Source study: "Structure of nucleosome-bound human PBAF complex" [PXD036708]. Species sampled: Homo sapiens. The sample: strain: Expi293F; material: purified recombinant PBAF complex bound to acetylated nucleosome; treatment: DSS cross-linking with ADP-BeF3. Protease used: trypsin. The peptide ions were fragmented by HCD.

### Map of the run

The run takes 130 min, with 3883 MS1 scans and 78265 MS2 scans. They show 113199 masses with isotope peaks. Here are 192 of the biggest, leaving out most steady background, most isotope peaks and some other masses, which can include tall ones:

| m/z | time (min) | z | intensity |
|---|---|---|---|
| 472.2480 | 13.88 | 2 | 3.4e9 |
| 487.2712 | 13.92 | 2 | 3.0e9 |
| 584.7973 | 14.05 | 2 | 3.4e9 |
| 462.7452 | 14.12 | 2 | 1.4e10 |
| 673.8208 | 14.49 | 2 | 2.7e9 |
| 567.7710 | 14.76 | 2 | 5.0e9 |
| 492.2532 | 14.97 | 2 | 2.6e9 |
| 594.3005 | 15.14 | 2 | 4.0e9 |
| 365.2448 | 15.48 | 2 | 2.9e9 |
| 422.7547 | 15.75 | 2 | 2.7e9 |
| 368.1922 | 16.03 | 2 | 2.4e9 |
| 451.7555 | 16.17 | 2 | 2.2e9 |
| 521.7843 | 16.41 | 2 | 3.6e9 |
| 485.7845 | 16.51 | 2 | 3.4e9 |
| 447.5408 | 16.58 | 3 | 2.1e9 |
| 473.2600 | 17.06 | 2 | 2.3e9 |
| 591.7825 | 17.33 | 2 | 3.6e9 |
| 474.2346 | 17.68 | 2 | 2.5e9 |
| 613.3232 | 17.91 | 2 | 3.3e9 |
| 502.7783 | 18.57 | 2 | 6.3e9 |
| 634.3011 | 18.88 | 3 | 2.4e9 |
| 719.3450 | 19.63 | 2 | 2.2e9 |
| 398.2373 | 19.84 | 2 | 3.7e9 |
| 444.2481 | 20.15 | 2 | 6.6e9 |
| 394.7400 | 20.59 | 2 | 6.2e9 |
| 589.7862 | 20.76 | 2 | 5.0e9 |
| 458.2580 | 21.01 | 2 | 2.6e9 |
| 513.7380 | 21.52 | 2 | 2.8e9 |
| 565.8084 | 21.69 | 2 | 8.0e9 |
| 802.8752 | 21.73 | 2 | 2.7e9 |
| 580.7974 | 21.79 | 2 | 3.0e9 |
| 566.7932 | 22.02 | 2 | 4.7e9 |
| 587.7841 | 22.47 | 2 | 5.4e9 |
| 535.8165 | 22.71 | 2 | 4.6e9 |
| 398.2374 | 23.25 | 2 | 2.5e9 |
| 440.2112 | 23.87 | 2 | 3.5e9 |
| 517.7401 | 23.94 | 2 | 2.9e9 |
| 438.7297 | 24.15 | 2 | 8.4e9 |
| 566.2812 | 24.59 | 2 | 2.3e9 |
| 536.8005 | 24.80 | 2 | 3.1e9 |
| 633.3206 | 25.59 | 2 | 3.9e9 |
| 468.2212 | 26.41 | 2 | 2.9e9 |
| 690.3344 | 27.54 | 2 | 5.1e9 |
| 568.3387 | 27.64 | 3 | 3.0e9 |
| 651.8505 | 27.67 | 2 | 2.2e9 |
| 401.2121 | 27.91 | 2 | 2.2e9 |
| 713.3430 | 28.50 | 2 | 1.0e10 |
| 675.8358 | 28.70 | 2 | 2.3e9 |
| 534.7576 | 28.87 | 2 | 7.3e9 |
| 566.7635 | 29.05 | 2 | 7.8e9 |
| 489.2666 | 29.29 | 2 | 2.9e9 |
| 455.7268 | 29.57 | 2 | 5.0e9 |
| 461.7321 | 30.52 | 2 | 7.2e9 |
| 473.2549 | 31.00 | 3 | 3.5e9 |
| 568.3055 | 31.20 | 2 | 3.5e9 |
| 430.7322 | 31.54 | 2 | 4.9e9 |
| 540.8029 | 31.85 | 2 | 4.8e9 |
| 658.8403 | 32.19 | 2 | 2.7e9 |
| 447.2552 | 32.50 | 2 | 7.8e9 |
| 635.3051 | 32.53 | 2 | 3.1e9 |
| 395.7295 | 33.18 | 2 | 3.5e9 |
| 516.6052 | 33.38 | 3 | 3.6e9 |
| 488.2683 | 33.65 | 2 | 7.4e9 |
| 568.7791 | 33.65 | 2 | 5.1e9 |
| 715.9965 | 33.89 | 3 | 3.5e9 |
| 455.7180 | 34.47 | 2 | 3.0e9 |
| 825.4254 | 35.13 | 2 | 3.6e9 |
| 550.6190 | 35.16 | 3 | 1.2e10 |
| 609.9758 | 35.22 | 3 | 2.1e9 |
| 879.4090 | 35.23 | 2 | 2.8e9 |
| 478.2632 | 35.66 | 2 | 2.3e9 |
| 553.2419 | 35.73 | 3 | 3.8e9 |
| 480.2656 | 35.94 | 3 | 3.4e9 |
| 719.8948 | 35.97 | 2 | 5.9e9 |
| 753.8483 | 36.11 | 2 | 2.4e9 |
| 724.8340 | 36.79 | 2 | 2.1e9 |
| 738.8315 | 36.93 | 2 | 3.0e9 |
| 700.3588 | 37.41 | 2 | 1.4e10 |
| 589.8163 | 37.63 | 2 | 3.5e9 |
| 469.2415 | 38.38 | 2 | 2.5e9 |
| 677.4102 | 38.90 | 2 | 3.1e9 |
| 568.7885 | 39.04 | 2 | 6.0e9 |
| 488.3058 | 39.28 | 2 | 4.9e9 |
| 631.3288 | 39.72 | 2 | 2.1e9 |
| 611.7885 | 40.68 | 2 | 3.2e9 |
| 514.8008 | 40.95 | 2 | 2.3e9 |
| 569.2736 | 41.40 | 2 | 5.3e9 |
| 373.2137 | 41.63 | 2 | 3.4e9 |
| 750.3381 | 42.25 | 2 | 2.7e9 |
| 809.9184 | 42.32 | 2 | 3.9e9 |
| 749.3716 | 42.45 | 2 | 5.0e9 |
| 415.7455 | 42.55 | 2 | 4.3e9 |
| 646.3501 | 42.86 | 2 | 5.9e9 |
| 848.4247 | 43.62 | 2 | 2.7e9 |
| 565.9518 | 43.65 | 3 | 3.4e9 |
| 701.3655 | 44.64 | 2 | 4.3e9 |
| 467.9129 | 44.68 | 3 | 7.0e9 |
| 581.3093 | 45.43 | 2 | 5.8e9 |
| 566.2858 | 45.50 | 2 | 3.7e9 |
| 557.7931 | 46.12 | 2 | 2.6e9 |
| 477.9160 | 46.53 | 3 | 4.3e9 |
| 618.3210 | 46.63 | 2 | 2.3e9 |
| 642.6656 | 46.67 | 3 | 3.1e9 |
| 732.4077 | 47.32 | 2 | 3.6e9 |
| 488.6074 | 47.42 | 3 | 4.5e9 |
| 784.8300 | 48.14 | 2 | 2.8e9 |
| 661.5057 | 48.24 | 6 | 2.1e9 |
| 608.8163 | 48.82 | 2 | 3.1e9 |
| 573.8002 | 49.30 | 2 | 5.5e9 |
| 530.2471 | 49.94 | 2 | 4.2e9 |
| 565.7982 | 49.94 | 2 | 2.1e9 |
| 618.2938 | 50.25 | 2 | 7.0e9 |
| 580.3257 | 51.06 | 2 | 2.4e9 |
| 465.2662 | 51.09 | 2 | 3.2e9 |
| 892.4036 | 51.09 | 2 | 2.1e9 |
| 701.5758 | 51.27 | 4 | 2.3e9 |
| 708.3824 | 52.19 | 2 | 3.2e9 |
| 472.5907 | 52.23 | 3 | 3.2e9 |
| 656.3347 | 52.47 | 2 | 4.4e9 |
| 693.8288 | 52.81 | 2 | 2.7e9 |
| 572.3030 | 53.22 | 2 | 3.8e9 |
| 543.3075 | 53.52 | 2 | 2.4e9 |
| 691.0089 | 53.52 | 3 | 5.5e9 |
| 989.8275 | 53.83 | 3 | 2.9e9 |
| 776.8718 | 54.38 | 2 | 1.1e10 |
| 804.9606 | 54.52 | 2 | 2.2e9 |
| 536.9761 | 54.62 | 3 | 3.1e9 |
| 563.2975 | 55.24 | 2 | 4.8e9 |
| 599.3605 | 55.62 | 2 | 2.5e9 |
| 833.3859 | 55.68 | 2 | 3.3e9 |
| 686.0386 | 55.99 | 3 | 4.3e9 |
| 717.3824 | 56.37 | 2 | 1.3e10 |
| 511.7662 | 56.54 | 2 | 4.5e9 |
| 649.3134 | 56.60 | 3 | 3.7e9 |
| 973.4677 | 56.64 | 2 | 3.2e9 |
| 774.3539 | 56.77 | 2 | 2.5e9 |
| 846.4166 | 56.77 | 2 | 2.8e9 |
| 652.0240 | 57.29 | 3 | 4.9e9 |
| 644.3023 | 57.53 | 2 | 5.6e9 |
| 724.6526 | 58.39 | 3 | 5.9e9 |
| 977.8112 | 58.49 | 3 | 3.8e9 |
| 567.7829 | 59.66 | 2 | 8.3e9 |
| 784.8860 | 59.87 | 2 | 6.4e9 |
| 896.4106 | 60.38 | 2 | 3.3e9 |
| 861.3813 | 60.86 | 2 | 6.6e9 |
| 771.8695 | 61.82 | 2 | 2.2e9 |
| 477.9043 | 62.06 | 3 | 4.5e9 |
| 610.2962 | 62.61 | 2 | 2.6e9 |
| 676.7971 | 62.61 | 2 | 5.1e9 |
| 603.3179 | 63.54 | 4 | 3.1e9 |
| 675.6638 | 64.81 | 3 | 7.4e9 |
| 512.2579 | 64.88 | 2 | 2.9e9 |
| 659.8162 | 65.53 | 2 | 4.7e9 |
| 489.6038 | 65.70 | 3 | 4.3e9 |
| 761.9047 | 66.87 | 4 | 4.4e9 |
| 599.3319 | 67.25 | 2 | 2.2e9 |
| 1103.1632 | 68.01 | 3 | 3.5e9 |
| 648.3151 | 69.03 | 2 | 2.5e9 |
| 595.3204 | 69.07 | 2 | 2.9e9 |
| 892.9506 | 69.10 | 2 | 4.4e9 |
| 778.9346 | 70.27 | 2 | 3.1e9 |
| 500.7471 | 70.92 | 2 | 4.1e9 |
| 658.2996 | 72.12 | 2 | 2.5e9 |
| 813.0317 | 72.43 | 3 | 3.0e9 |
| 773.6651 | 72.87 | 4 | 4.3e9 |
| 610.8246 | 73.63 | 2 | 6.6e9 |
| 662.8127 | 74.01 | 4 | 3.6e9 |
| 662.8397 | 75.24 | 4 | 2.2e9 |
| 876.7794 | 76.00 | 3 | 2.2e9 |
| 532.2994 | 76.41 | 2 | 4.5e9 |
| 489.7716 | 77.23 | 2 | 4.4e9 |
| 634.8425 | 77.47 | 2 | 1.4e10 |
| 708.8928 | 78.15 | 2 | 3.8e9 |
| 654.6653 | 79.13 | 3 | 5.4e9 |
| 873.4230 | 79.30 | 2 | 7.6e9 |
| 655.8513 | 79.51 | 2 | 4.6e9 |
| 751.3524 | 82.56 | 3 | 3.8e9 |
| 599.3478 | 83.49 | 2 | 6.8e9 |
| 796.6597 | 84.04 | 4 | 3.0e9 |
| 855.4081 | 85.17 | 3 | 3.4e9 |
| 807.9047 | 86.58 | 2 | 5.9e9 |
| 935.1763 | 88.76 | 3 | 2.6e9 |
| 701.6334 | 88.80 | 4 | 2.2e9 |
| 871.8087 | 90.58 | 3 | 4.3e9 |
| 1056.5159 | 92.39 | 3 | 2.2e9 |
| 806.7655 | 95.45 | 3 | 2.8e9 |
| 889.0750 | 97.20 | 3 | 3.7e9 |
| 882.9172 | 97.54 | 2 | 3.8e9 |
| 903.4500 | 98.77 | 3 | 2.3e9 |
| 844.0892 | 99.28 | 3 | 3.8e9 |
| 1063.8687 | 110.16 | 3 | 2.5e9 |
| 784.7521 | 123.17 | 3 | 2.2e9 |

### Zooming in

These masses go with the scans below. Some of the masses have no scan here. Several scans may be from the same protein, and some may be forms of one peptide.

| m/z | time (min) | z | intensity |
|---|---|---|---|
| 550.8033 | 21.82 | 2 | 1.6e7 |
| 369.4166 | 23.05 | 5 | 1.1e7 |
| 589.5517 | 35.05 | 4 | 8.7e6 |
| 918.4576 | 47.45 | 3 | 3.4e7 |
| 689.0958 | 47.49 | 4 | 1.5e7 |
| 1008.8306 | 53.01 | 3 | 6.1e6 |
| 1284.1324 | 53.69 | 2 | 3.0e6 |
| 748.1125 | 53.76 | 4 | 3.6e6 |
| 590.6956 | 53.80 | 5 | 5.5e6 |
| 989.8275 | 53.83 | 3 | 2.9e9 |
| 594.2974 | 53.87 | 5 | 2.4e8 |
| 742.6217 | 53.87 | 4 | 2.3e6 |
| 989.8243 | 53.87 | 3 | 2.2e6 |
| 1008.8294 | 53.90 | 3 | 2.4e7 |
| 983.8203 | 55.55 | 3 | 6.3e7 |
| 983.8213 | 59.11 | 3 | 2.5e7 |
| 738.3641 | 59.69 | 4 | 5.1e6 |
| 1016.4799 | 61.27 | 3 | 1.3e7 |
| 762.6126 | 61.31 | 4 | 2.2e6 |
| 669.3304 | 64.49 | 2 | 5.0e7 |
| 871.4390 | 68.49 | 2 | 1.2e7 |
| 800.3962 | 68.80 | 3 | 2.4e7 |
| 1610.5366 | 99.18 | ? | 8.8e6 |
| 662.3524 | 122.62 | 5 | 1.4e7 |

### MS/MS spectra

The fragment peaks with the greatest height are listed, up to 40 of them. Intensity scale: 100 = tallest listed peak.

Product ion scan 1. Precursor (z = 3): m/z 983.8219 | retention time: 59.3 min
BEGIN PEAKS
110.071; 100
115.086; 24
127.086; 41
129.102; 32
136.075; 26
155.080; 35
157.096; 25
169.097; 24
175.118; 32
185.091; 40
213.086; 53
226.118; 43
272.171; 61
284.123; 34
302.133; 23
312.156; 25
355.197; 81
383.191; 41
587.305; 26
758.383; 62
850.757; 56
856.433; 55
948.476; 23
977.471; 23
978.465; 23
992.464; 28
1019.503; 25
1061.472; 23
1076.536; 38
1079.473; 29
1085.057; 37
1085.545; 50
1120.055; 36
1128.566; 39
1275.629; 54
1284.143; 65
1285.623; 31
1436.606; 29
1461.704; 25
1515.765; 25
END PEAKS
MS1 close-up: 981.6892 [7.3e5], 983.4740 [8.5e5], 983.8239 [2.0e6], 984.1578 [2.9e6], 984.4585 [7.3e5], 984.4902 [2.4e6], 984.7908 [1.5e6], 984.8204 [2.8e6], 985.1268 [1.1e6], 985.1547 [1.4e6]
Hits:
1. VD(-18.01)SVPDVSPAPSPAGIPHGSQTIGNHFQR [0.15]
2. VDS(-18.01)VPDVSPAPSPAGIPHGSQTIGNHFQR [0.10]
3. VDSVPD(-18.01)VSPAPSPAGIPHGSQTIGNHFQR [0.10]
The peaks do not settle the modification site.
Assignments (top candidate):
BEGIN PEAKS
110.071; 100 (immonium H)
115.086; 24 (?)
127.086; 41 (?)
129.102; 32 (?)
136.075; 26 (?)
155.080; 35 (?)
157.096; 25 (?)
169.097; 24 (a2)
175.118; 32 (y1)
185.091; 40 (?)
213.086; 53 (?)
226.118; 43 (int(PAG))
272.171; 61 (?)
284.123; 34 (b3)
302.133; 23 (int(DVS))
312.156; 25 (int(VPD))
355.197; 81 (a4)
383.191; 41 (b4)
587.305; 26 (y4)
758.383; 62 (y6)
850.757; 56 (?)
856.433; 55 (?)
948.476; 23 (?)
977.471; 23 (?)
978.465; 23 (?)
992.464; 28 (?)
1019.503; 25 (?)
1061.472; 23 (?)
1076.536; 38 (y21-NH3++)
1079.473; 29 (?)
1085.057; 37 (y21++)
1085.545; 50 (?)
1120.055; 36 (y22-NH3++)
1128.566; 39 (y22++)
1275.629; 54 (y25-NH3++)
1284.143; 65 (y25++)
1285.623; 31 (?)
1436.606; 29 (?)
1461.704; 25 (y13-NH3)
1515.765; 25 (?)
END PEAKS

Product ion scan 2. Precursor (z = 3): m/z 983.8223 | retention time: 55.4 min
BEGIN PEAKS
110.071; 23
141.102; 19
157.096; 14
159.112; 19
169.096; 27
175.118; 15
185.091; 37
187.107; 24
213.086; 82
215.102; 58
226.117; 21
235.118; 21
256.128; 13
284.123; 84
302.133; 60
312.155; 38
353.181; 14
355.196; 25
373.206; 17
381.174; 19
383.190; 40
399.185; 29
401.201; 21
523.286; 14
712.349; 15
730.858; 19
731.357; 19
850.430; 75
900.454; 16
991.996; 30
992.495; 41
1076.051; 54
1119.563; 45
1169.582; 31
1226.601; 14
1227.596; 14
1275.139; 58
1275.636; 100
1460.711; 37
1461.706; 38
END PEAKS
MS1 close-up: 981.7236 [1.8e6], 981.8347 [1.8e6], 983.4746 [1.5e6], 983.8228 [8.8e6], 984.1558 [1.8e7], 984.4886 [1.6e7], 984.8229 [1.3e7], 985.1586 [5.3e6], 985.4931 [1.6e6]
Hits:
1. VDSVPDVSPAPSPAGIPHGSQT(-18.01)IGNHFQR [0.20]
2. VDSVPDVSPAPSPAGIPHGS(-18.01)QTIGNHFQR [0.15]
The peaks do not settle the modification site.
Assignments (top candidate):
BEGIN PEAKS
110.071; 23 (immonium H)
141.102; 19 (int(PA-CO))
157.096; 14 (int(SP-CO))
159.112; 19 (?)
169.096; 27 (int(PA))
175.118; 15 (y1)
185.091; 37 (int(SP))
187.107; 24 (a2)
213.086; 82 (int(PD))
215.102; 58 (b2)
226.117; 21 (int(PAG))
235.118; 21 (int(PH))
256.128; 13 (int(SPA))
284.123; 84 (b3-H2O)
302.133; 60 (b3)
312.155; 38 (int(VPD))
353.181; 14 (int(SPAP))
355.196; 25 (int(VSPA))
373.206; 17 (a4)
381.174; 19 (?)
383.190; 40 (b4-H2O)
399.185; 29 (int(DSVP))
401.201; 21 (b4)
523.286; 14 (int(PSPAGI))
712.349; 15 (b7)
730.858; 19 (y13++)
731.357; 19 (y13++ M+1)
850.430; 75 (?)
900.454; 16 (?)
991.996; 30 (y19++)
992.495; 41 (y19++ M+1)
1076.051; 54 (y21++)
1119.563; 45 (y22++)
1169.582; 31 (y10)
1226.601; 14 (y11)
1227.596; 14 (y11 M+1)
1275.139; 58 (y25++)
1275.636; 100 (y25++ M+1)
1460.711; 37 (y13)
1461.706; 38 (y13 M+1)
END PEAKS

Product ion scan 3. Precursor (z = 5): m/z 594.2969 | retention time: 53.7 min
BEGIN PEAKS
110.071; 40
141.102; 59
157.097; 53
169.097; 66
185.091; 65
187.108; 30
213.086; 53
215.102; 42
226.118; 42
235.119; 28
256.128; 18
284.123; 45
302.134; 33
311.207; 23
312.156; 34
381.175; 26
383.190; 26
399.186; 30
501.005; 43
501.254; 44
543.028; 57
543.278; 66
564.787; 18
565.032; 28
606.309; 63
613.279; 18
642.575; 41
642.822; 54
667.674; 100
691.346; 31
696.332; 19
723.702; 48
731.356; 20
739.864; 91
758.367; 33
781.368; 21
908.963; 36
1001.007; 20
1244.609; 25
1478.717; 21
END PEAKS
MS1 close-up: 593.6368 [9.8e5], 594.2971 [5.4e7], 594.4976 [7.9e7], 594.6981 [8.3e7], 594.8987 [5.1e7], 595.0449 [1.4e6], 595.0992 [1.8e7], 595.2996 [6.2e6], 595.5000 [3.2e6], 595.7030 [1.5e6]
Hits:
1. VDSVPDVSPAPSPAGIPHGSQTIGNHFQR [0.90]
Assignments:
BEGIN PEAKS
110.071; 40 (immonium H)
141.102; 59 (int(PA-CO))
157.097; 53 (int(SP-CO))
169.097; 66 (int(PA))
185.091; 65 (int(SP))
187.108; 30 (a2)
213.086; 53 (int(PD))
215.102; 42 (b2)
226.118; 42 (int(PAG))
235.119; 28 (int(PH))
256.128; 18 (int(SPA))
284.123; 45 (b3-H2O)
302.134; 33 (b3)
311.207; 23 (?)
312.156; 34 (int(VPD))
381.175; 26 (?)
383.190; 26 (b4-H2O)
399.186; 30 (int(DSVP))
501.005; 43 (?)
501.254; 44 (?)
543.028; 57 (?)
543.278; 66 (?)
564.787; 18 (?)
565.032; 28 (?)
606.309; 63 (y17+++)
613.279; 18 (b6)
642.575; 41 (?)
642.822; 54 (?)
667.674; 100 (y19+++)
691.346; 31 (?)
696.332; 19 (?)
723.702; 48 (y21+++)
731.356; 20 (y13-NH3++)
739.864; 91 (y13++)
758.367; 33 (y6)
781.368; 21 (b8-H2O)
908.963; 36 (y17++)
1001.007; 20 (y19++)
1244.609; 25 (y11)
1478.717; 21 (y13)
END PEAKS

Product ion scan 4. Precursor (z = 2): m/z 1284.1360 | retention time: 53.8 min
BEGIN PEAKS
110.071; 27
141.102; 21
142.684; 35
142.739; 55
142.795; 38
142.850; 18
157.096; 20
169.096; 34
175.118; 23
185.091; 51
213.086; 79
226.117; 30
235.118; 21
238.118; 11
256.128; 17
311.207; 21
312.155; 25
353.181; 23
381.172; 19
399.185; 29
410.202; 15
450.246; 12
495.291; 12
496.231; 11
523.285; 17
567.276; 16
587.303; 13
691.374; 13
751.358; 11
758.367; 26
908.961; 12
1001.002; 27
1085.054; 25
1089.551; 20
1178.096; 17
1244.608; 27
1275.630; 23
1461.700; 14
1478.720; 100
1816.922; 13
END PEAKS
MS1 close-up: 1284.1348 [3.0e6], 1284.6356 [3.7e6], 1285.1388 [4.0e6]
Compared with scan 3, the neutral mass is about 400.19 Da lighter. The peaks in common include that scan's y6, y11, y13, y17++ and y19++. Shifted by that mass: that scan's b6 to 213.086 (b2 here).
Hits:
1. PDVSPAPSPAGIPHGSQTIGNHFQR [0.99]
Assignments:
BEGIN PEAKS
110.071; 27 (immonium H)
141.102; 21 (int(PA-CO))
142.684; 35 (?)
142.739; 55 (?)
142.795; 38 (?)
142.850; 18 (?)
157.096; 20 (?)
169.096; 34 (int(PA))
175.118; 23 (y1)
185.091; 51 (a2)
213.086; 79 (b2)
226.117; 30 (int(PAG))
235.118; 21 (int(PH))
238.118; 11 (int(SPA-H2O))
256.128; 17 (int(SPA))
311.207; 21 (?)
312.155; 25 (b3)
353.181; 23 (int(SPAP))
381.172; 19 (b4-H2O)
399.185; 29 (b4)
410.202; 15 (int(PSPAG))
450.246; 12 (y3)
495.291; 12 (?)
496.231; 11 (?)
523.285; 17 (int(PSPAGI))
567.276; 16 (b6)
587.303; 13 (y4)
691.374; 13 (?)
751.358; 11 (b8)
758.367; 26 (y6)
908.961; 12 (y17++)
1001.002; 27 (y19++)
1085.054; 25 (y21++)
1089.551; 20 (b12)
1178.096; 17 (y23++)
1244.608; 27 (y11)
1275.630; 23 (p-NH3++)
1461.700; 14 (y13-NH3)
1478.720; 100 (y13)
1816.922; 13 (y17)
END PEAKS

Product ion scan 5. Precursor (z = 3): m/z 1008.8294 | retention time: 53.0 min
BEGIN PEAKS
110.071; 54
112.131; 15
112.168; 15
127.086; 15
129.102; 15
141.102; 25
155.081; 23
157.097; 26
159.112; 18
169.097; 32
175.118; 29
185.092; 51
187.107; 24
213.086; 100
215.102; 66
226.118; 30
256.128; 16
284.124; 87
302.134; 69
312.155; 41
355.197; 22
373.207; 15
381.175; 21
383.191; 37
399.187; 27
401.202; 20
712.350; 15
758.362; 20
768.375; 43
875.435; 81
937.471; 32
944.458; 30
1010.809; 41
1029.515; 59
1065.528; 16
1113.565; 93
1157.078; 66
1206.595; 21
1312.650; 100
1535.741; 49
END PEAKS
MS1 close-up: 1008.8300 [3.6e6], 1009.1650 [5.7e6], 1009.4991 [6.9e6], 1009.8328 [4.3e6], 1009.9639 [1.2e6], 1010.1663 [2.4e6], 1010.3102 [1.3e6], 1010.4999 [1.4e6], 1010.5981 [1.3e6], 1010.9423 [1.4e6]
Hits:
1. VDSVPDVSPAPSPAGIPH(+57.02)GSQTIGNHFQR [0.35]
Assignments:
BEGIN PEAKS
110.071; 54 (immonium H)
112.131; 15 (?)
112.168; 15 (?)
127.086; 15 (?)
129.102; 15 (?)
141.102; 25 (int(PA-CO))
155.081; 23 (?)
157.097; 26 (int(SP-CO))
159.112; 18 (?)
169.097; 32 (int(PA))
175.118; 29 (y1)
185.092; 51 (int(SP))
187.107; 24 (a2)
213.086; 100 (int(PD))
215.102; 66 (b2)
226.118; 30 (int(PAG))
256.128; 16 (int(SPA))
284.124; 87 (b3-H2O)
302.134; 69 (b3)
312.155; 41 (int(VPD))
355.197; 22 (int(VSPA))
373.207; 15 (a4)
381.175; 21 (?)
383.191; 37 (b4-H2O)
399.187; 27 (int(DSVP))
401.202; 20 (b4)
712.350; 15 (b7)
758.362; 20 (y6)
768.375; 43 (y13++)
875.435; 81 (?)
937.471; 32 (y17++)
944.458; 30 (?)
1010.809; 41 (?)
1029.515; 59 (y19++)
1065.528; 16 (?)
1113.565; 93 (y21++)
1157.078; 66 (y22++)
1206.595; 21 (?)
1312.650; 100 (y25++)
1535.741; 49 (y13)
END PEAKS

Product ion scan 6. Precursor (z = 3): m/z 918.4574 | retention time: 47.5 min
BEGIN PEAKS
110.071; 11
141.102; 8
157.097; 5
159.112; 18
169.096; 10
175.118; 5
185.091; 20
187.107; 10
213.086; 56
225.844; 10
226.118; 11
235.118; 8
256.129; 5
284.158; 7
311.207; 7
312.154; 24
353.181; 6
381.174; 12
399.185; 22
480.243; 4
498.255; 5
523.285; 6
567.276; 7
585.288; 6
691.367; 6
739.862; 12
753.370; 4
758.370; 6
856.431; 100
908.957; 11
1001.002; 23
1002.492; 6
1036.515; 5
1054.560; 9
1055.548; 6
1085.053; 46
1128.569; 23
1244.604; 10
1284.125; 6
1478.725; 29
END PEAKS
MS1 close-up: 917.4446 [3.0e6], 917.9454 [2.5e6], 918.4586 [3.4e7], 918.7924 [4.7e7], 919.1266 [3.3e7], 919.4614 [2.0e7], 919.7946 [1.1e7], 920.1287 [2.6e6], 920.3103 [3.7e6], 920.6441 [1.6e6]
Compared with scan 4, this peptide measures about 186.09 Da heavier. Recurring here: that scan's y1, y6, y11, y13, y17++, y19++ and y21++. Shifted by that mass: scan 4's b2 to 399.185 (b4 here), b3 to 498.255 (b5 here), b4 to 585.288 (b6 here), b6 to 753.370 (b8 here).
Hits:
1. SVPDVSPAPSPAGIPHGSQTIGNHFQR [0.90]
Assignments:
BEGIN PEAKS
110.071; 11 (immonium H)
141.102; 8 (?)
157.097; 5 (int(SP-CO))
159.112; 18 (a2)
169.096; 10 (b2-H2O)
175.118; 5 (y1)
185.091; 20 (int(SP))
187.107; 10 (b2)
213.086; 56 (int(PD))
225.844; 10 (?)
226.118; 11 (int(PAG))
235.118; 8 (int(PH))
256.129; 5 (int(SPA))
284.158; 7 (b3)
311.207; 7 (?)
312.154; 24 (int(VPD))
353.181; 6 (int(SPAP))
381.174; 12 (b4-H2O)
399.185; 22 (b4)
480.243; 4 (b5-H2O)
498.255; 5 (b5)
523.285; 6 (int(PSPAGI))
567.276; 7 (b6-H2O)
585.288; 6 (b6)
691.367; 6 (?)
739.862; 12 (y13++)
753.370; 4 (b8)
758.370; 6 (y6)
856.431; 100 (y25+++)
908.957; 11 (y17++)
1001.002; 23 (y19++)
1002.492; 6 (?)
1036.515; 5 (y20++)
1054.560; 9 (?)
1055.548; 6 (?)
1085.053; 46 (y21++)
1128.569; 23 (y22++)
1244.604; 10 (y11)
1284.125; 6 (y25++)
1478.725; 29 (y13)
END PEAKS

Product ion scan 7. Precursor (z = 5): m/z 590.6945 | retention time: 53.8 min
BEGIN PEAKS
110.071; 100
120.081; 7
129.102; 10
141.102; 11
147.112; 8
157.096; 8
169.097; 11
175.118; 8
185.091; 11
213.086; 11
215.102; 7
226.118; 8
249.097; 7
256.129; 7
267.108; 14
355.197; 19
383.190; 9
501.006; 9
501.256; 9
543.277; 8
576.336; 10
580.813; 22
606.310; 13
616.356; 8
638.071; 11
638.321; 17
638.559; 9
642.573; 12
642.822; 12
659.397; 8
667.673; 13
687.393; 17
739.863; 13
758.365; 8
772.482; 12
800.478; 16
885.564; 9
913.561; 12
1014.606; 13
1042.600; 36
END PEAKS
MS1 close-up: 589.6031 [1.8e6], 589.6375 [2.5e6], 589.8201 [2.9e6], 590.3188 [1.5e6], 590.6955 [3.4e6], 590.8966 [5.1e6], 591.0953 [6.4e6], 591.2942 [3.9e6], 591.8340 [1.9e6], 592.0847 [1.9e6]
Hits:
1. VDSVPD(-18.01)VSPAPSPAGIPHGSQTIGNHFQR [0.10]
2. VDSVPDVS(-18.01)PAPSPAGIPHGSQTIGNHFQR [0.10]
3. VDSVPDVSPAPS(-18.01)PAGIPHGSQTIGNHFQR [0.10]
4. VDS(-18.01)VPDVSPAPSPAGIPHGSQTIGNHFQR [0.10]
The peaks do not settle the modification site.
Assignments (top candidate):
BEGIN PEAKS
110.071; 100 (immonium H)
120.081; 7 (immonium F)
129.102; 10 (?)
141.102; 11 (?)
147.112; 8 (?)
157.096; 8 (?)
169.097; 11 (?)
175.118; 8 (y1)
185.091; 11 (?)
213.086; 11 (?)
215.102; 7 (b2)
226.118; 8 (int(PAG))
249.097; 7 (?)
256.129; 7 (int(SPA))
267.108; 14 (?)
355.197; 19 (int(VSPA))
383.190; 9 (b4-H2O)
501.006; 9 (?)
501.256; 9 (?)
543.277; 8 (?)
576.336; 10 (?)
580.813; 22 (?)
606.310; 13 (y17+++)
616.356; 8 (?)
638.071; 11 (?)
638.321; 17 (?)
638.559; 9 (?)
642.573; 12 (?)
642.822; 12 (?)
659.397; 8 (?)
667.673; 13 (y19+++)
687.393; 17 (?)
739.863; 13 (y13++)
758.365; 8 (y6)
772.482; 12 (?)
800.478; 16 (?)
885.564; 9 (?)
913.561; 12 (?)
1014.606; 13 (?)
1042.600; 36 (?)
END PEAKS

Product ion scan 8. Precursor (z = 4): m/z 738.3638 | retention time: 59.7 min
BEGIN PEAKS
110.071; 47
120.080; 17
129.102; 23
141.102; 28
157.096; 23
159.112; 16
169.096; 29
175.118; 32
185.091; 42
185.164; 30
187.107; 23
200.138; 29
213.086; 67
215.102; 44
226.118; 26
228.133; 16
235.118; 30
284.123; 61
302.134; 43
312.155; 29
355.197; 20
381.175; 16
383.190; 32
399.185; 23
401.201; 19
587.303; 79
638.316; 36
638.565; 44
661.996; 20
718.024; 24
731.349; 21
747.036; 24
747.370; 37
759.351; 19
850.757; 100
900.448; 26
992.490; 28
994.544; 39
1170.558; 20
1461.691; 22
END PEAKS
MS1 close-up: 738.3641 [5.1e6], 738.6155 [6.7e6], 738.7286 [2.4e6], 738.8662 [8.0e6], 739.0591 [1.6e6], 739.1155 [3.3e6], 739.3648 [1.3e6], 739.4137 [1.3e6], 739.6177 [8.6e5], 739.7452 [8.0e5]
Hits:
1. VDSVPDVSPAPSPAGIPHGSQTIGN(-17.03)HFQR [0.25]
2. VDSVPDVSPAPSPAGIPHGSQ(-17.03)TIGNHFQR [0.10]
The peaks do not settle the modification site.
Assignments (top candidate):
BEGIN PEAKS
110.071; 47 (immonium H)
120.080; 17 (immonium F)
129.102; 23 (?)
141.102; 28 (int(PA-CO))
157.096; 23 (int(SP-CO))
159.112; 16 (?)
169.096; 29 (int(PA))
175.118; 32 (y1)
185.091; 42 (int(SP))
185.164; 30 (?)
187.107; 23 (a2)
200.138; 29 (?)
213.086; 67 (int(PD))
215.102; 44 (b2)
226.118; 26 (int(PAG))
228.133; 16 (?)
235.118; 30 (int(PH))
284.123; 61 (b3-H2O)
302.134; 43 (b3)
312.155; 29 (int(VPD))
355.197; 20 (int(VSPA))
381.175; 16 (?)
383.190; 32 (b4-H2O)
399.185; 23 (int(DSVP))
401.201; 19 (b4)
587.303; 79 (y4)
638.316; 36 (?)
638.565; 44 (?)
661.996; 20 (y19+++)
718.024; 24 (y21+++)
731.349; 21 (y13++)
747.036; 24 (y22+++)
747.370; 37 (y22+++ M+1)
759.351; 19 (?)
850.757; 100 (y25+++)
900.448; 26 (y17++)
992.490; 28 (y19++)
994.544; 39 (?)
1170.558; 20 (y10)
1461.691; 22 (y13)
END PEAKS

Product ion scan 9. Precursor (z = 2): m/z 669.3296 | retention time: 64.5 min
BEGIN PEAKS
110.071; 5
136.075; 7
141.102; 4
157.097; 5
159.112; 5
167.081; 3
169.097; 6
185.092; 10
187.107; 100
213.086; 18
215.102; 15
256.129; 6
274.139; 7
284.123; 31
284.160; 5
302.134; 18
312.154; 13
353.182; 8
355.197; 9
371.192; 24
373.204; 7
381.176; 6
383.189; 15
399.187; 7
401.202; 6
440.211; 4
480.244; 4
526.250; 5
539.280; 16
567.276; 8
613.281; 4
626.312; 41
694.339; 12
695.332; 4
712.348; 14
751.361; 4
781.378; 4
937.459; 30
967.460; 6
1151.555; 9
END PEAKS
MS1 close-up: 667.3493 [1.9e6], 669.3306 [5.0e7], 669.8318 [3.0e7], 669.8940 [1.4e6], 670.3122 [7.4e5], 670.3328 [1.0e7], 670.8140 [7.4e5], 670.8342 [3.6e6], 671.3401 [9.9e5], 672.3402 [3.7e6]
Relative to scan 3, the neutral mass is about 1629.80 Da lighter. The peaks in common include scan 3's b2, b3 and b6.
Hits:
1. VDSVPDVSPAPSPA [0.99]
Assignments:
BEGIN PEAKS
110.071; 5 (?)
136.075; 7 (?)
141.102; 4 (?)
157.097; 5 (int(SP-CO))
159.112; 5 (?)
167.081; 3 (int(SP-H2O))
169.097; 6 (y2-H2O)
185.092; 10 (int(SP))
187.107; 100 (y2)
213.086; 18 (int(PD))
215.102; 15 (b2)
256.129; 6 (y3-H2O)
274.139; 7 (y3)
284.123; 31 (b3-H2O)
284.160; 5 (int(SVP))
302.134; 18 (b3)
312.154; 13 (int(VPD))
353.182; 8 (y4-H2O)
355.197; 9 (int(VSPA))
371.192; 24 (y4)
373.204; 7 (a4)
381.176; 6 (?)
383.189; 15 (b4-H2O)
399.187; 7 (int(DSVP))
401.202; 6 (b4)
440.211; 4 (?)
480.244; 4 (b5-H2O)
526.250; 5 (?)
539.280; 16 (y6)
567.276; 8 (int(PDVSPA))
613.281; 4 (b6)
626.312; 41 (y7)
694.339; 12 (b7-H2O)
695.332; 4 (?)
712.348; 14 (b7)
751.361; 4 (?)
781.378; 4 (?)
937.459; 30 (y10)
967.460; 6 (?)
1151.555; 9 (b12)
END PEAKS

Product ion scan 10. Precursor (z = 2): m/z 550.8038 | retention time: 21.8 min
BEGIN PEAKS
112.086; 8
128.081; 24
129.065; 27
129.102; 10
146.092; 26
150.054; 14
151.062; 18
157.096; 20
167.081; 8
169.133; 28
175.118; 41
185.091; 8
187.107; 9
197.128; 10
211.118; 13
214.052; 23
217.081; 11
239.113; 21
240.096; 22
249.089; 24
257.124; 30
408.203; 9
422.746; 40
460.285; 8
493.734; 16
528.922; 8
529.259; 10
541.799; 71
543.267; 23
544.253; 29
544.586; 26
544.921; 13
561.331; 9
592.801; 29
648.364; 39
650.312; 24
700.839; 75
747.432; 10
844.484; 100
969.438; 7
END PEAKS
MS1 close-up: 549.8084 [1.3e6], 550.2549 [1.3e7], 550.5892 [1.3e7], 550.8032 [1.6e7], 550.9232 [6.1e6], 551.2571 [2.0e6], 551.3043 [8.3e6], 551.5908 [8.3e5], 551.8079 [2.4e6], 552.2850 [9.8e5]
Hits:
1. QQPVSTSVVR [0.99]
Assignments:
BEGIN PEAKS
112.086; 8 (immonium R-NH3)
128.081; 24 (?)
129.065; 27 (?)
129.102; 10 (?)
146.092; 26 (?)
150.054; 14 (?)
151.062; 18 (?)
157.096; 20 (?)
167.081; 8 (?)
169.133; 28 (int(PV-CO))
175.118; 41 (y1)
185.091; 8 (?)
187.107; 9 (int(VS))
197.128; 10 (int(PV))
211.118; 13 (?)
214.052; 23 (?)
217.081; 11 (?)
239.113; 21 (b2-H2O)
240.096; 22 (b2-NH3)
249.089; 24 (?)
257.124; 30 (b2)
408.203; 9 (?)
422.746; 40 (y8++)
460.285; 8 (y4)
493.734; 16 (?)
528.922; 8 (?)
529.259; 10 (?)
541.799; 71 (p-H2O++)
543.267; 23 (?)
544.253; 29 (?)
544.586; 26 (?)
544.921; 13 (?)
561.331; 9 (y5)
592.801; 29 (?)
648.364; 39 (y6)
650.312; 24 (?)
700.839; 75 (?)
747.432; 10 (y7)
844.484; 100 (y8)
969.438; 7 (?)
END PEAKS

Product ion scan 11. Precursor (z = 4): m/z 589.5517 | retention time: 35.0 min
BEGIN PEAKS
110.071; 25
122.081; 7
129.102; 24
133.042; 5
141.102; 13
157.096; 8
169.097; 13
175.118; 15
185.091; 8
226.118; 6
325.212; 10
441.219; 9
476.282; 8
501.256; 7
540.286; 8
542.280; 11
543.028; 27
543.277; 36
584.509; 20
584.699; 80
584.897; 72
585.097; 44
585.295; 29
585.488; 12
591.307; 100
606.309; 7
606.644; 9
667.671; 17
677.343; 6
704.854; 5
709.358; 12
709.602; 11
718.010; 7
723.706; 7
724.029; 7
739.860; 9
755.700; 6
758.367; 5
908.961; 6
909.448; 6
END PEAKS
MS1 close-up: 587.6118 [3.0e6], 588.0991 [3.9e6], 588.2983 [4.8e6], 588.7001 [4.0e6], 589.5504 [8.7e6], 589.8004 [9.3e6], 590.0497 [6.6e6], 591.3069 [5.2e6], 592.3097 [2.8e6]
Against scan 4, the neutral mass is about 212.08 Da lighter. The peaks in common include scan 4's y1, y6 and y17++.
Hits:
1. VSPAPSPAGIPHGSQTIGNHFQR [0.75]
Assignments:
BEGIN PEAKS
110.071; 25 (immonium H)
122.081; 7 (?)
129.102; 24 (?)
133.042; 5 (?)
141.102; 13 (?)
157.096; 8 (?)
169.097; 13 (b2-H2O)
175.118; 15 (y1)
185.091; 8 (?)
226.118; 6 (int(PAG))
325.212; 10 (?)
441.219; 9 (?)
476.282; 8 (?)
501.256; 7 (?)
540.286; 8 (?)
542.280; 11 (?)
543.028; 27 (y21++++)
543.277; 36 (y21++++ M+1)
584.509; 20 (?)
584.699; 80 (?)
584.897; 72 (?)
585.097; 44 (?)
585.295; 29 (p-NH3++++)
585.488; 12 (?)
591.307; 100 (?)
606.309; 7 (y17+++)
606.644; 9 (y17+++ M+1)
667.671; 17 (y19+++)
677.343; 6 (?)
704.854; 5 (?)
709.358; 12 (?)
709.602; 11 (?)
718.010; 7 (?)
723.706; 7 (y21+++)
724.029; 7 (?)
739.860; 9 (y13++)
755.700; 6 (?)
758.367; 5 (y6)
908.961; 6 (y17++)
909.448; 6 (?)
END PEAKS

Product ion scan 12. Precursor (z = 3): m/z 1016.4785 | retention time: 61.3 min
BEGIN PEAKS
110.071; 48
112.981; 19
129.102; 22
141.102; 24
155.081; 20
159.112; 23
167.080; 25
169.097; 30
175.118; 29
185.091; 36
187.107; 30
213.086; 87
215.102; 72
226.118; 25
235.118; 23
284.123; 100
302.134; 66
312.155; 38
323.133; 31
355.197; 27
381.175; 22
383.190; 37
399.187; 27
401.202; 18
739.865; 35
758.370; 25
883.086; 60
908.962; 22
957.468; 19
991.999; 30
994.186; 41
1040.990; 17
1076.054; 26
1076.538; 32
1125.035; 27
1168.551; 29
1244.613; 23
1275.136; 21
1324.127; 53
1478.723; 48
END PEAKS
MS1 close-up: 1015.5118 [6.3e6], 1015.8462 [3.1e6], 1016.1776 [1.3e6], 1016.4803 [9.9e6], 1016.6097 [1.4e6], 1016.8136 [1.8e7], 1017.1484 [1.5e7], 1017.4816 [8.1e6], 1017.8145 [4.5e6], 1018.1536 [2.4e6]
Relative to scan 3, this peptide measures about 79.97 Da heavier. Recurring here: scan 3's b2, b3, y6, y11, y13, y13++ and y17++. Moved by the same mass, divided by the ion's charge: scan 3's y19++ to 1040.990.
Hits:
1. VDSVPDVSPAPS(+79.97)PAGIPHGSQTIGNHFQR [0.85]
Assignments:
BEGIN PEAKS
110.071; 48 (immonium H)
112.981; 19 (?)
129.102; 22 (?)
141.102; 24 (int(PA-CO))
155.081; 20 (?)
159.112; 23 (?)
167.080; 25 (int(SP-H2O))
169.097; 30 (int(PA))
175.118; 29 (y1)
185.091; 36 (int(SP))
187.107; 30 (a2)
213.086; 87 (int(PD))
215.102; 72 (b2)
226.118; 25 (int(PAG))
235.118; 23 (int(PH))
284.123; 100 (b3-H2O)
302.134; 66 (b3)
312.155; 38 (int(VPD))
323.133; 31 (?)
355.197; 27 (int(VSPA))
381.175; 22 (?)
383.190; 37 (b4-H2O)
399.187; 27 (int(DSVP))
401.202; 18 (b4)
739.865; 35 (y13++)
758.370; 25 (y6)
883.086; 60 (?)
908.962; 22 (y17++)
957.468; 19 (?)
991.999; 30 (y19-H3PO4++)
994.186; 41 (?)
1040.990; 17 (y19++)
1076.054; 26 (y21-H3PO4++)
1076.538; 32 (?)
1125.035; 27 (y21++)
1168.551; 29 (y22++)
1244.613; 23 (y11)
1275.136; 21 (y25-H3PO4++)
1324.127; 53 (y25++)
1478.723; 48 (y13)
END PEAKS

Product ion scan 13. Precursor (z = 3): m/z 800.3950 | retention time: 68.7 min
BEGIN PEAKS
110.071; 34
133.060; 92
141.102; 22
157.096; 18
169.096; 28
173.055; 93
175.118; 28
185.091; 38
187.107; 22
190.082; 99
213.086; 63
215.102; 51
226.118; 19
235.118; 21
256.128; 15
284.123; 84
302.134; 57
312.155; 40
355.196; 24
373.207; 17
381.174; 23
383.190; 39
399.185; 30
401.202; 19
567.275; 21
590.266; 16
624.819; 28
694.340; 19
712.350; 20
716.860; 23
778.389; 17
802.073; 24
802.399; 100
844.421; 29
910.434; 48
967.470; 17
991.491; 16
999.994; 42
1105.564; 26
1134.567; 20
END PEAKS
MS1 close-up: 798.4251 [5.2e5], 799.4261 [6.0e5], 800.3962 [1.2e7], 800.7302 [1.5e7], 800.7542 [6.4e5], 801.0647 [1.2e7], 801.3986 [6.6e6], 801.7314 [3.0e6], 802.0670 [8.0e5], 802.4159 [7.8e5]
Compared with scan 3, the neutral mass is about 568.28 Da lighter. The peaks in common include that scan's b2 and b3. Shifted by that mass, divided by the ion's charge: that scan's y6 to 190.082 (y2 here), y13 to 910.434 (y9 here), y17++ to 624.819 (y13++ here), y19++ to 716.860 (y15++ here).
Hits:
1. VDSVPDVSPAPSPAGIPHGSQTIGN [0.90]
Assignments:
BEGIN PEAKS
110.071; 34 (immonium H)
133.060; 92 (y1)
141.102; 22 (int(PA-CO))
157.096; 18 (int(SP-CO))
169.096; 28 (int(PA))
173.055; 93 (y2-NH3)
175.118; 28 (?)
185.091; 38 (int(SP))
187.107; 22 (a2)
190.082; 99 (y2)
213.086; 63 (int(PD))
215.102; 51 (b2)
226.118; 19 (int(PAG))
235.118; 21 (int(PH))
256.128; 15 (int(SPA))
284.123; 84 (b3-H2O)
302.134; 57 (b3)
312.155; 40 (int(VPD))
355.196; 24 (int(VSPA))
373.207; 17 (a4)
381.174; 23 (?)
383.190; 39 (b4-H2O)
399.185; 30 (int(DSVP))
401.202; 19 (b4)
567.275; 21 (int(PDVSPA))
590.266; 16 (?)
624.819; 28 (y13++)
694.340; 19 (b7-H2O)
712.350; 20 (b7)
716.860; 23 (y15++)
778.389; 17 (?)
802.073; 24 (?)
802.399; 100 (?)
844.421; 29 (y18++)
910.434; 48 (y9)
967.470; 17 (b10)
991.491; 16 (?)
999.994; 42 (y21++)
1105.564; 26 (b23++)
1134.567; 20 (?)
END PEAKS

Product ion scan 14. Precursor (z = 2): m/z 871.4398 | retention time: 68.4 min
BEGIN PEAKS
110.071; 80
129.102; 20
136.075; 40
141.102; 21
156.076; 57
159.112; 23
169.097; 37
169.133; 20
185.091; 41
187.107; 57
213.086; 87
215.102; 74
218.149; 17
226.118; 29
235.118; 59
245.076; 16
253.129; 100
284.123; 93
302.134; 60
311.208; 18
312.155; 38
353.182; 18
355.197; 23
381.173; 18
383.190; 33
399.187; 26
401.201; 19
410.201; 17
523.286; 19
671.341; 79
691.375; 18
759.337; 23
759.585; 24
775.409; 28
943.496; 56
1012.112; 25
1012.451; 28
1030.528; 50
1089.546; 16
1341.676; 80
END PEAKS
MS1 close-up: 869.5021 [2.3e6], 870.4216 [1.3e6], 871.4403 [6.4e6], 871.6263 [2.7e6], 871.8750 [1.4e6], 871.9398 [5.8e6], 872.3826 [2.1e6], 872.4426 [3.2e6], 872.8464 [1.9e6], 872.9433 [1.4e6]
Compared with scan 9, this peptide measures about 404.22 Da heavier. Recurring here: that scan's b2, b3 and b4. Moved by the same mass: scan 9's y4 to 775.409 (y8 here), y6 to 943.496 (y10 here), y7 to 1030.528 (y11 here), y10 to 1341.676 (y14 here).
Hits:
1. VDSVPDVSPAPSPAGIPH [0.90]
Assignments:
BEGIN PEAKS
110.071; 80 (immonium H)
129.102; 20 (?)
136.075; 40 (?)
141.102; 21 (int(PA-CO))
156.076; 57 (y1)
159.112; 23 (?)
169.097; 37 (int(PA))
169.133; 20 (?)
185.091; 41 (int(SP))
187.107; 57 (a2)
213.086; 87 (int(PD))
215.102; 74 (b2)
218.149; 17 (?)
226.118; 29 (int(PAG))
235.118; 59 (y2-H2O)
245.076; 16 (?)
253.129; 100 (y2)
284.123; 93 (b3-H2O)
302.134; 60 (b3)
311.208; 18 (?)
312.155; 38 (int(VPD))
353.182; 18 (int(SPAP))
355.197; 23 (int(VSPA))
381.173; 18 (?)
383.190; 33 (b4-H2O)
399.187; 26 (int(DSVP))
401.201; 19 (b4)
410.201; 17 (int(PSPAG))
523.286; 19 (int(PSPAGI))
671.341; 79 (y14++)
691.375; 18 (?)
759.337; 23 (?)
759.585; 24 (?)
775.409; 28 (y8)
943.496; 56 (y10)
1012.112; 25 (?)
1012.451; 28 (?)
1030.528; 50 (y11)
1089.546; 16 (?)
1341.676; 80 (y14)
END PEAKS

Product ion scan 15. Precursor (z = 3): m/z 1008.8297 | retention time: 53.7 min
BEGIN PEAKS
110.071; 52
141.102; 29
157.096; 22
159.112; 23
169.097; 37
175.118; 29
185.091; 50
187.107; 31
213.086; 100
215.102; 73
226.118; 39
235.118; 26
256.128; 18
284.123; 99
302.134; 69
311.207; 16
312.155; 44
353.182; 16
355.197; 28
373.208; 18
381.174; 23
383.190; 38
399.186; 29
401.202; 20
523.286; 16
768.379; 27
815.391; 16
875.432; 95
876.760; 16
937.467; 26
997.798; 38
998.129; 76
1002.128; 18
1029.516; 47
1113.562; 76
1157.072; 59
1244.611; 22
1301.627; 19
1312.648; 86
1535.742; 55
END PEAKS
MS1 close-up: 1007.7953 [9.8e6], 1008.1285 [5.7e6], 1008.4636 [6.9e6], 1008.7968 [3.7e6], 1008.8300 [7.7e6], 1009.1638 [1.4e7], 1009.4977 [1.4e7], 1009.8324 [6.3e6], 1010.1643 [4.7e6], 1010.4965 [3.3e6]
Hits:
1. VDSVPDVSPAPSPAGIPHGSQTIGNH(+57.02)FQR [0.35]
Assignments:
BEGIN PEAKS
110.071; 52 (immonium H)
141.102; 29 (int(PA-CO))
157.096; 22 (int(SP-CO))
159.112; 23 (?)
169.097; 37 (int(PA))
175.118; 29 (y1)
185.091; 50 (int(SP))
187.107; 31 (a2)
213.086; 100 (int(PD))
215.102; 73 (b2)
226.118; 39 (int(PAG))
235.118; 26 (int(PH))
256.128; 18 (int(SPA))
284.123; 99 (b3-H2O)
302.134; 69 (b3)
311.207; 16 (?)
312.155; 44 (int(VPD))
353.182; 16 (int(SPAP))
355.197; 28 (int(VSPA))
373.208; 18 (a4)
381.174; 23 (?)
383.190; 38 (b4-H2O)
399.186; 29 (int(DSVP))
401.202; 20 (b4)
523.286; 16 (int(PSPAGI))
768.379; 27 (y13++)
815.391; 16 (y6)
875.432; 95 (?)
876.760; 16 (?)
937.467; 26 (y17++)
997.798; 38 (?)
998.129; 76 (?)
1002.128; 18 (?)
1029.516; 47 (y8)
1113.562; 76 (y21++)
1157.072; 59 (y22++)
1244.611; 22 (y10)
1301.627; 19 (y11)
1312.648; 86 (y25++)
1535.742; 55 (y13)
END PEAKS

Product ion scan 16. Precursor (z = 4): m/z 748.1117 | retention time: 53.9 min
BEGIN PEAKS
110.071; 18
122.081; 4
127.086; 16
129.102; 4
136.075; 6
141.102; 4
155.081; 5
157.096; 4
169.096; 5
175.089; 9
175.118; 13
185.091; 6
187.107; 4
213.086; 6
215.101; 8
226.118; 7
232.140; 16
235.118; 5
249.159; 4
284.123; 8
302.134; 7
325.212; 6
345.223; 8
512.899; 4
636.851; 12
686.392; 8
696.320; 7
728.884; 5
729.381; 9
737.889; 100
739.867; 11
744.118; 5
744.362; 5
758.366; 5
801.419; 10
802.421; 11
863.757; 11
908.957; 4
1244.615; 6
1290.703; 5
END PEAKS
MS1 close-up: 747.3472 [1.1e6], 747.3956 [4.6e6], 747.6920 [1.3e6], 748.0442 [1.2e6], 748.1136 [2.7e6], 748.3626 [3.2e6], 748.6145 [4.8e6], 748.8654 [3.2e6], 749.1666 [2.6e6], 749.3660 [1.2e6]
Hits:
1. VDSVPDVSPAPSPAGIPHGSQTIGNHFQR plus a sodium ion in place of a proton (+21.982 Da), site not determined [0.40]
Assignments:
BEGIN PEAKS
110.071; 18 (immonium H)
122.081; 4 (?)
127.086; 16 (?)
129.102; 4 (?)
136.075; 6 (?)
141.102; 4 (?)
155.081; 5 (?)
157.096; 4 (?)
169.096; 5 (?)
175.089; 9 (?)
175.118; 13 (y1)
185.091; 6 (?)
187.107; 4 (a2)
213.086; 6 (?)
215.101; 8 (b2)
226.118; 7 (int(PAG))
232.140; 16 (?)
235.118; 5 (?)
249.159; 4 (?)
284.123; 8 (b3-H2O)
302.134; 7 (b3)
325.212; 6 (?)
345.223; 8 (?)
512.899; 4 (?)
636.851; 12 (?)
686.392; 8 (?)
696.320; 7 (?)
728.884; 5 (?)
729.381; 9 (?)
737.889; 100 (?)
739.867; 11 (y13++)
744.118; 5 (?)
744.362; 5 (?)
758.366; 5 (y6)
801.419; 10 (?)
802.421; 11 (?)
863.757; 11 (y25+++)
908.957; 4 (y17++)
1244.615; 6 (y11)
1290.703; 5 (?)
END PEAKS

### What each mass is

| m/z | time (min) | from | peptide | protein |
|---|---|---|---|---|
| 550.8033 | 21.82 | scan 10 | QQPVSTSVVR | ARID2 |
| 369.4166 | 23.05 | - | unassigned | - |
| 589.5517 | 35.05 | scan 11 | VSPAPSPAGIPHGSQTIGNHFQR (uncertain) | ARID2, if the peptide is right |
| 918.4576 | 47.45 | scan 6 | SVPDVSPAPSPAGIPHGSQTIGNHFQR | ARID2 |
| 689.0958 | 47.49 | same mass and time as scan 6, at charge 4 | SVPDVSPAPSPAGIPHGSQTIGNHFQR | ARID2 |
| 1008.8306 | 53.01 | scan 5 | VDSVPDVSPAPSPAGIPH(+57.02)GSQTIGNHFQR (only a guess) | ARID2, if the peptide is right |
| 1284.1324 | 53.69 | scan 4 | PDVSPAPSPAGIPHGSQTIGNHFQR | ARID2 |
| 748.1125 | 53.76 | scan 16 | VDSVPDVSPAPSPAGIPHGSQTIGNHFQR plus a sodium ion in place of a proton (+21.982 Da), site not determined (only a guess) | ARID2, if the peptide is right |
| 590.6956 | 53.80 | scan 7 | VDSVPD(-18.01)VSPAPSPAGIPHGSQTIGNHFQR (only a guess) | ARID2, if the peptide is right |
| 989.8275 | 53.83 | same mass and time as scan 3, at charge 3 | VDSVPDVSPAPSPAGIPHGSQTIGNHFQR | ARID2 |
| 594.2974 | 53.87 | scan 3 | VDSVPDVSPAPSPAGIPHGSQTIGNHFQR | ARID2 |
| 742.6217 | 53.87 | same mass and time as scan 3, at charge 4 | VDSVPDVSPAPSPAGIPHGSQTIGNHFQR | ARID2 |
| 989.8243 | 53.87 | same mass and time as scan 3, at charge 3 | VDSVPDVSPAPSPAGIPHGSQTIGNHFQR | ARID2 |
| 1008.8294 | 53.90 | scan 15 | VDSVPDVSPAPSPAGIPHGSQTIGNH(+57.02)FQR (only a guess) | ARID2, if the peptide is right |
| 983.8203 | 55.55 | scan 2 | VDSVPDVSPAPSPAGIPHGSQT(-18.01)IGNHFQR (only a guess) | ARID2, if the peptide is right |
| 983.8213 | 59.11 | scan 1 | VD(-18.01)SVPDVSPAPSPAGIPHGSQTIGNHFQR (only a guess) | ARID2, if the peptide is right |
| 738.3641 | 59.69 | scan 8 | VDSVPDVSPAPSPAGIPHGSQTIGN(-17.03)HFQR (only a guess) | ARID2, if the peptide is right |
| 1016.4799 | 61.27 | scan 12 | VDSVPDVSPAPS(+79.97)PAGIPHGSQTIGNHFQR | ARID2 |
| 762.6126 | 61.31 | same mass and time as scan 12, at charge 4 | VDSVPDVSPAPS(+79.97)PAGIPHGSQTIGNHFQR | ARID2 |
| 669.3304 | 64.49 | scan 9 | VDSVPDVSPAPSPA | ARID2 |
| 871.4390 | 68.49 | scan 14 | VDSVPDVSPAPSPAGIPH | ARID2 |
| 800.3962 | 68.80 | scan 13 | VDSVPDVSPAPSPAGIPHGSQTIGN | ARID2 |
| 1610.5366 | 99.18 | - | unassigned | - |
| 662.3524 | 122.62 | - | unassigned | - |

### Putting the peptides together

- Scans 3, 4, 6, 9, 10, 12, 13 and 14: 7 peptides of AT-rich interactive domain-containing protein 2 (ARID2, Q68CP9). These scans cover residues 614-652 of its 1835 residues. Scans 1, 2, 5, 7, 8, 11, 15 and 16 may belong here too.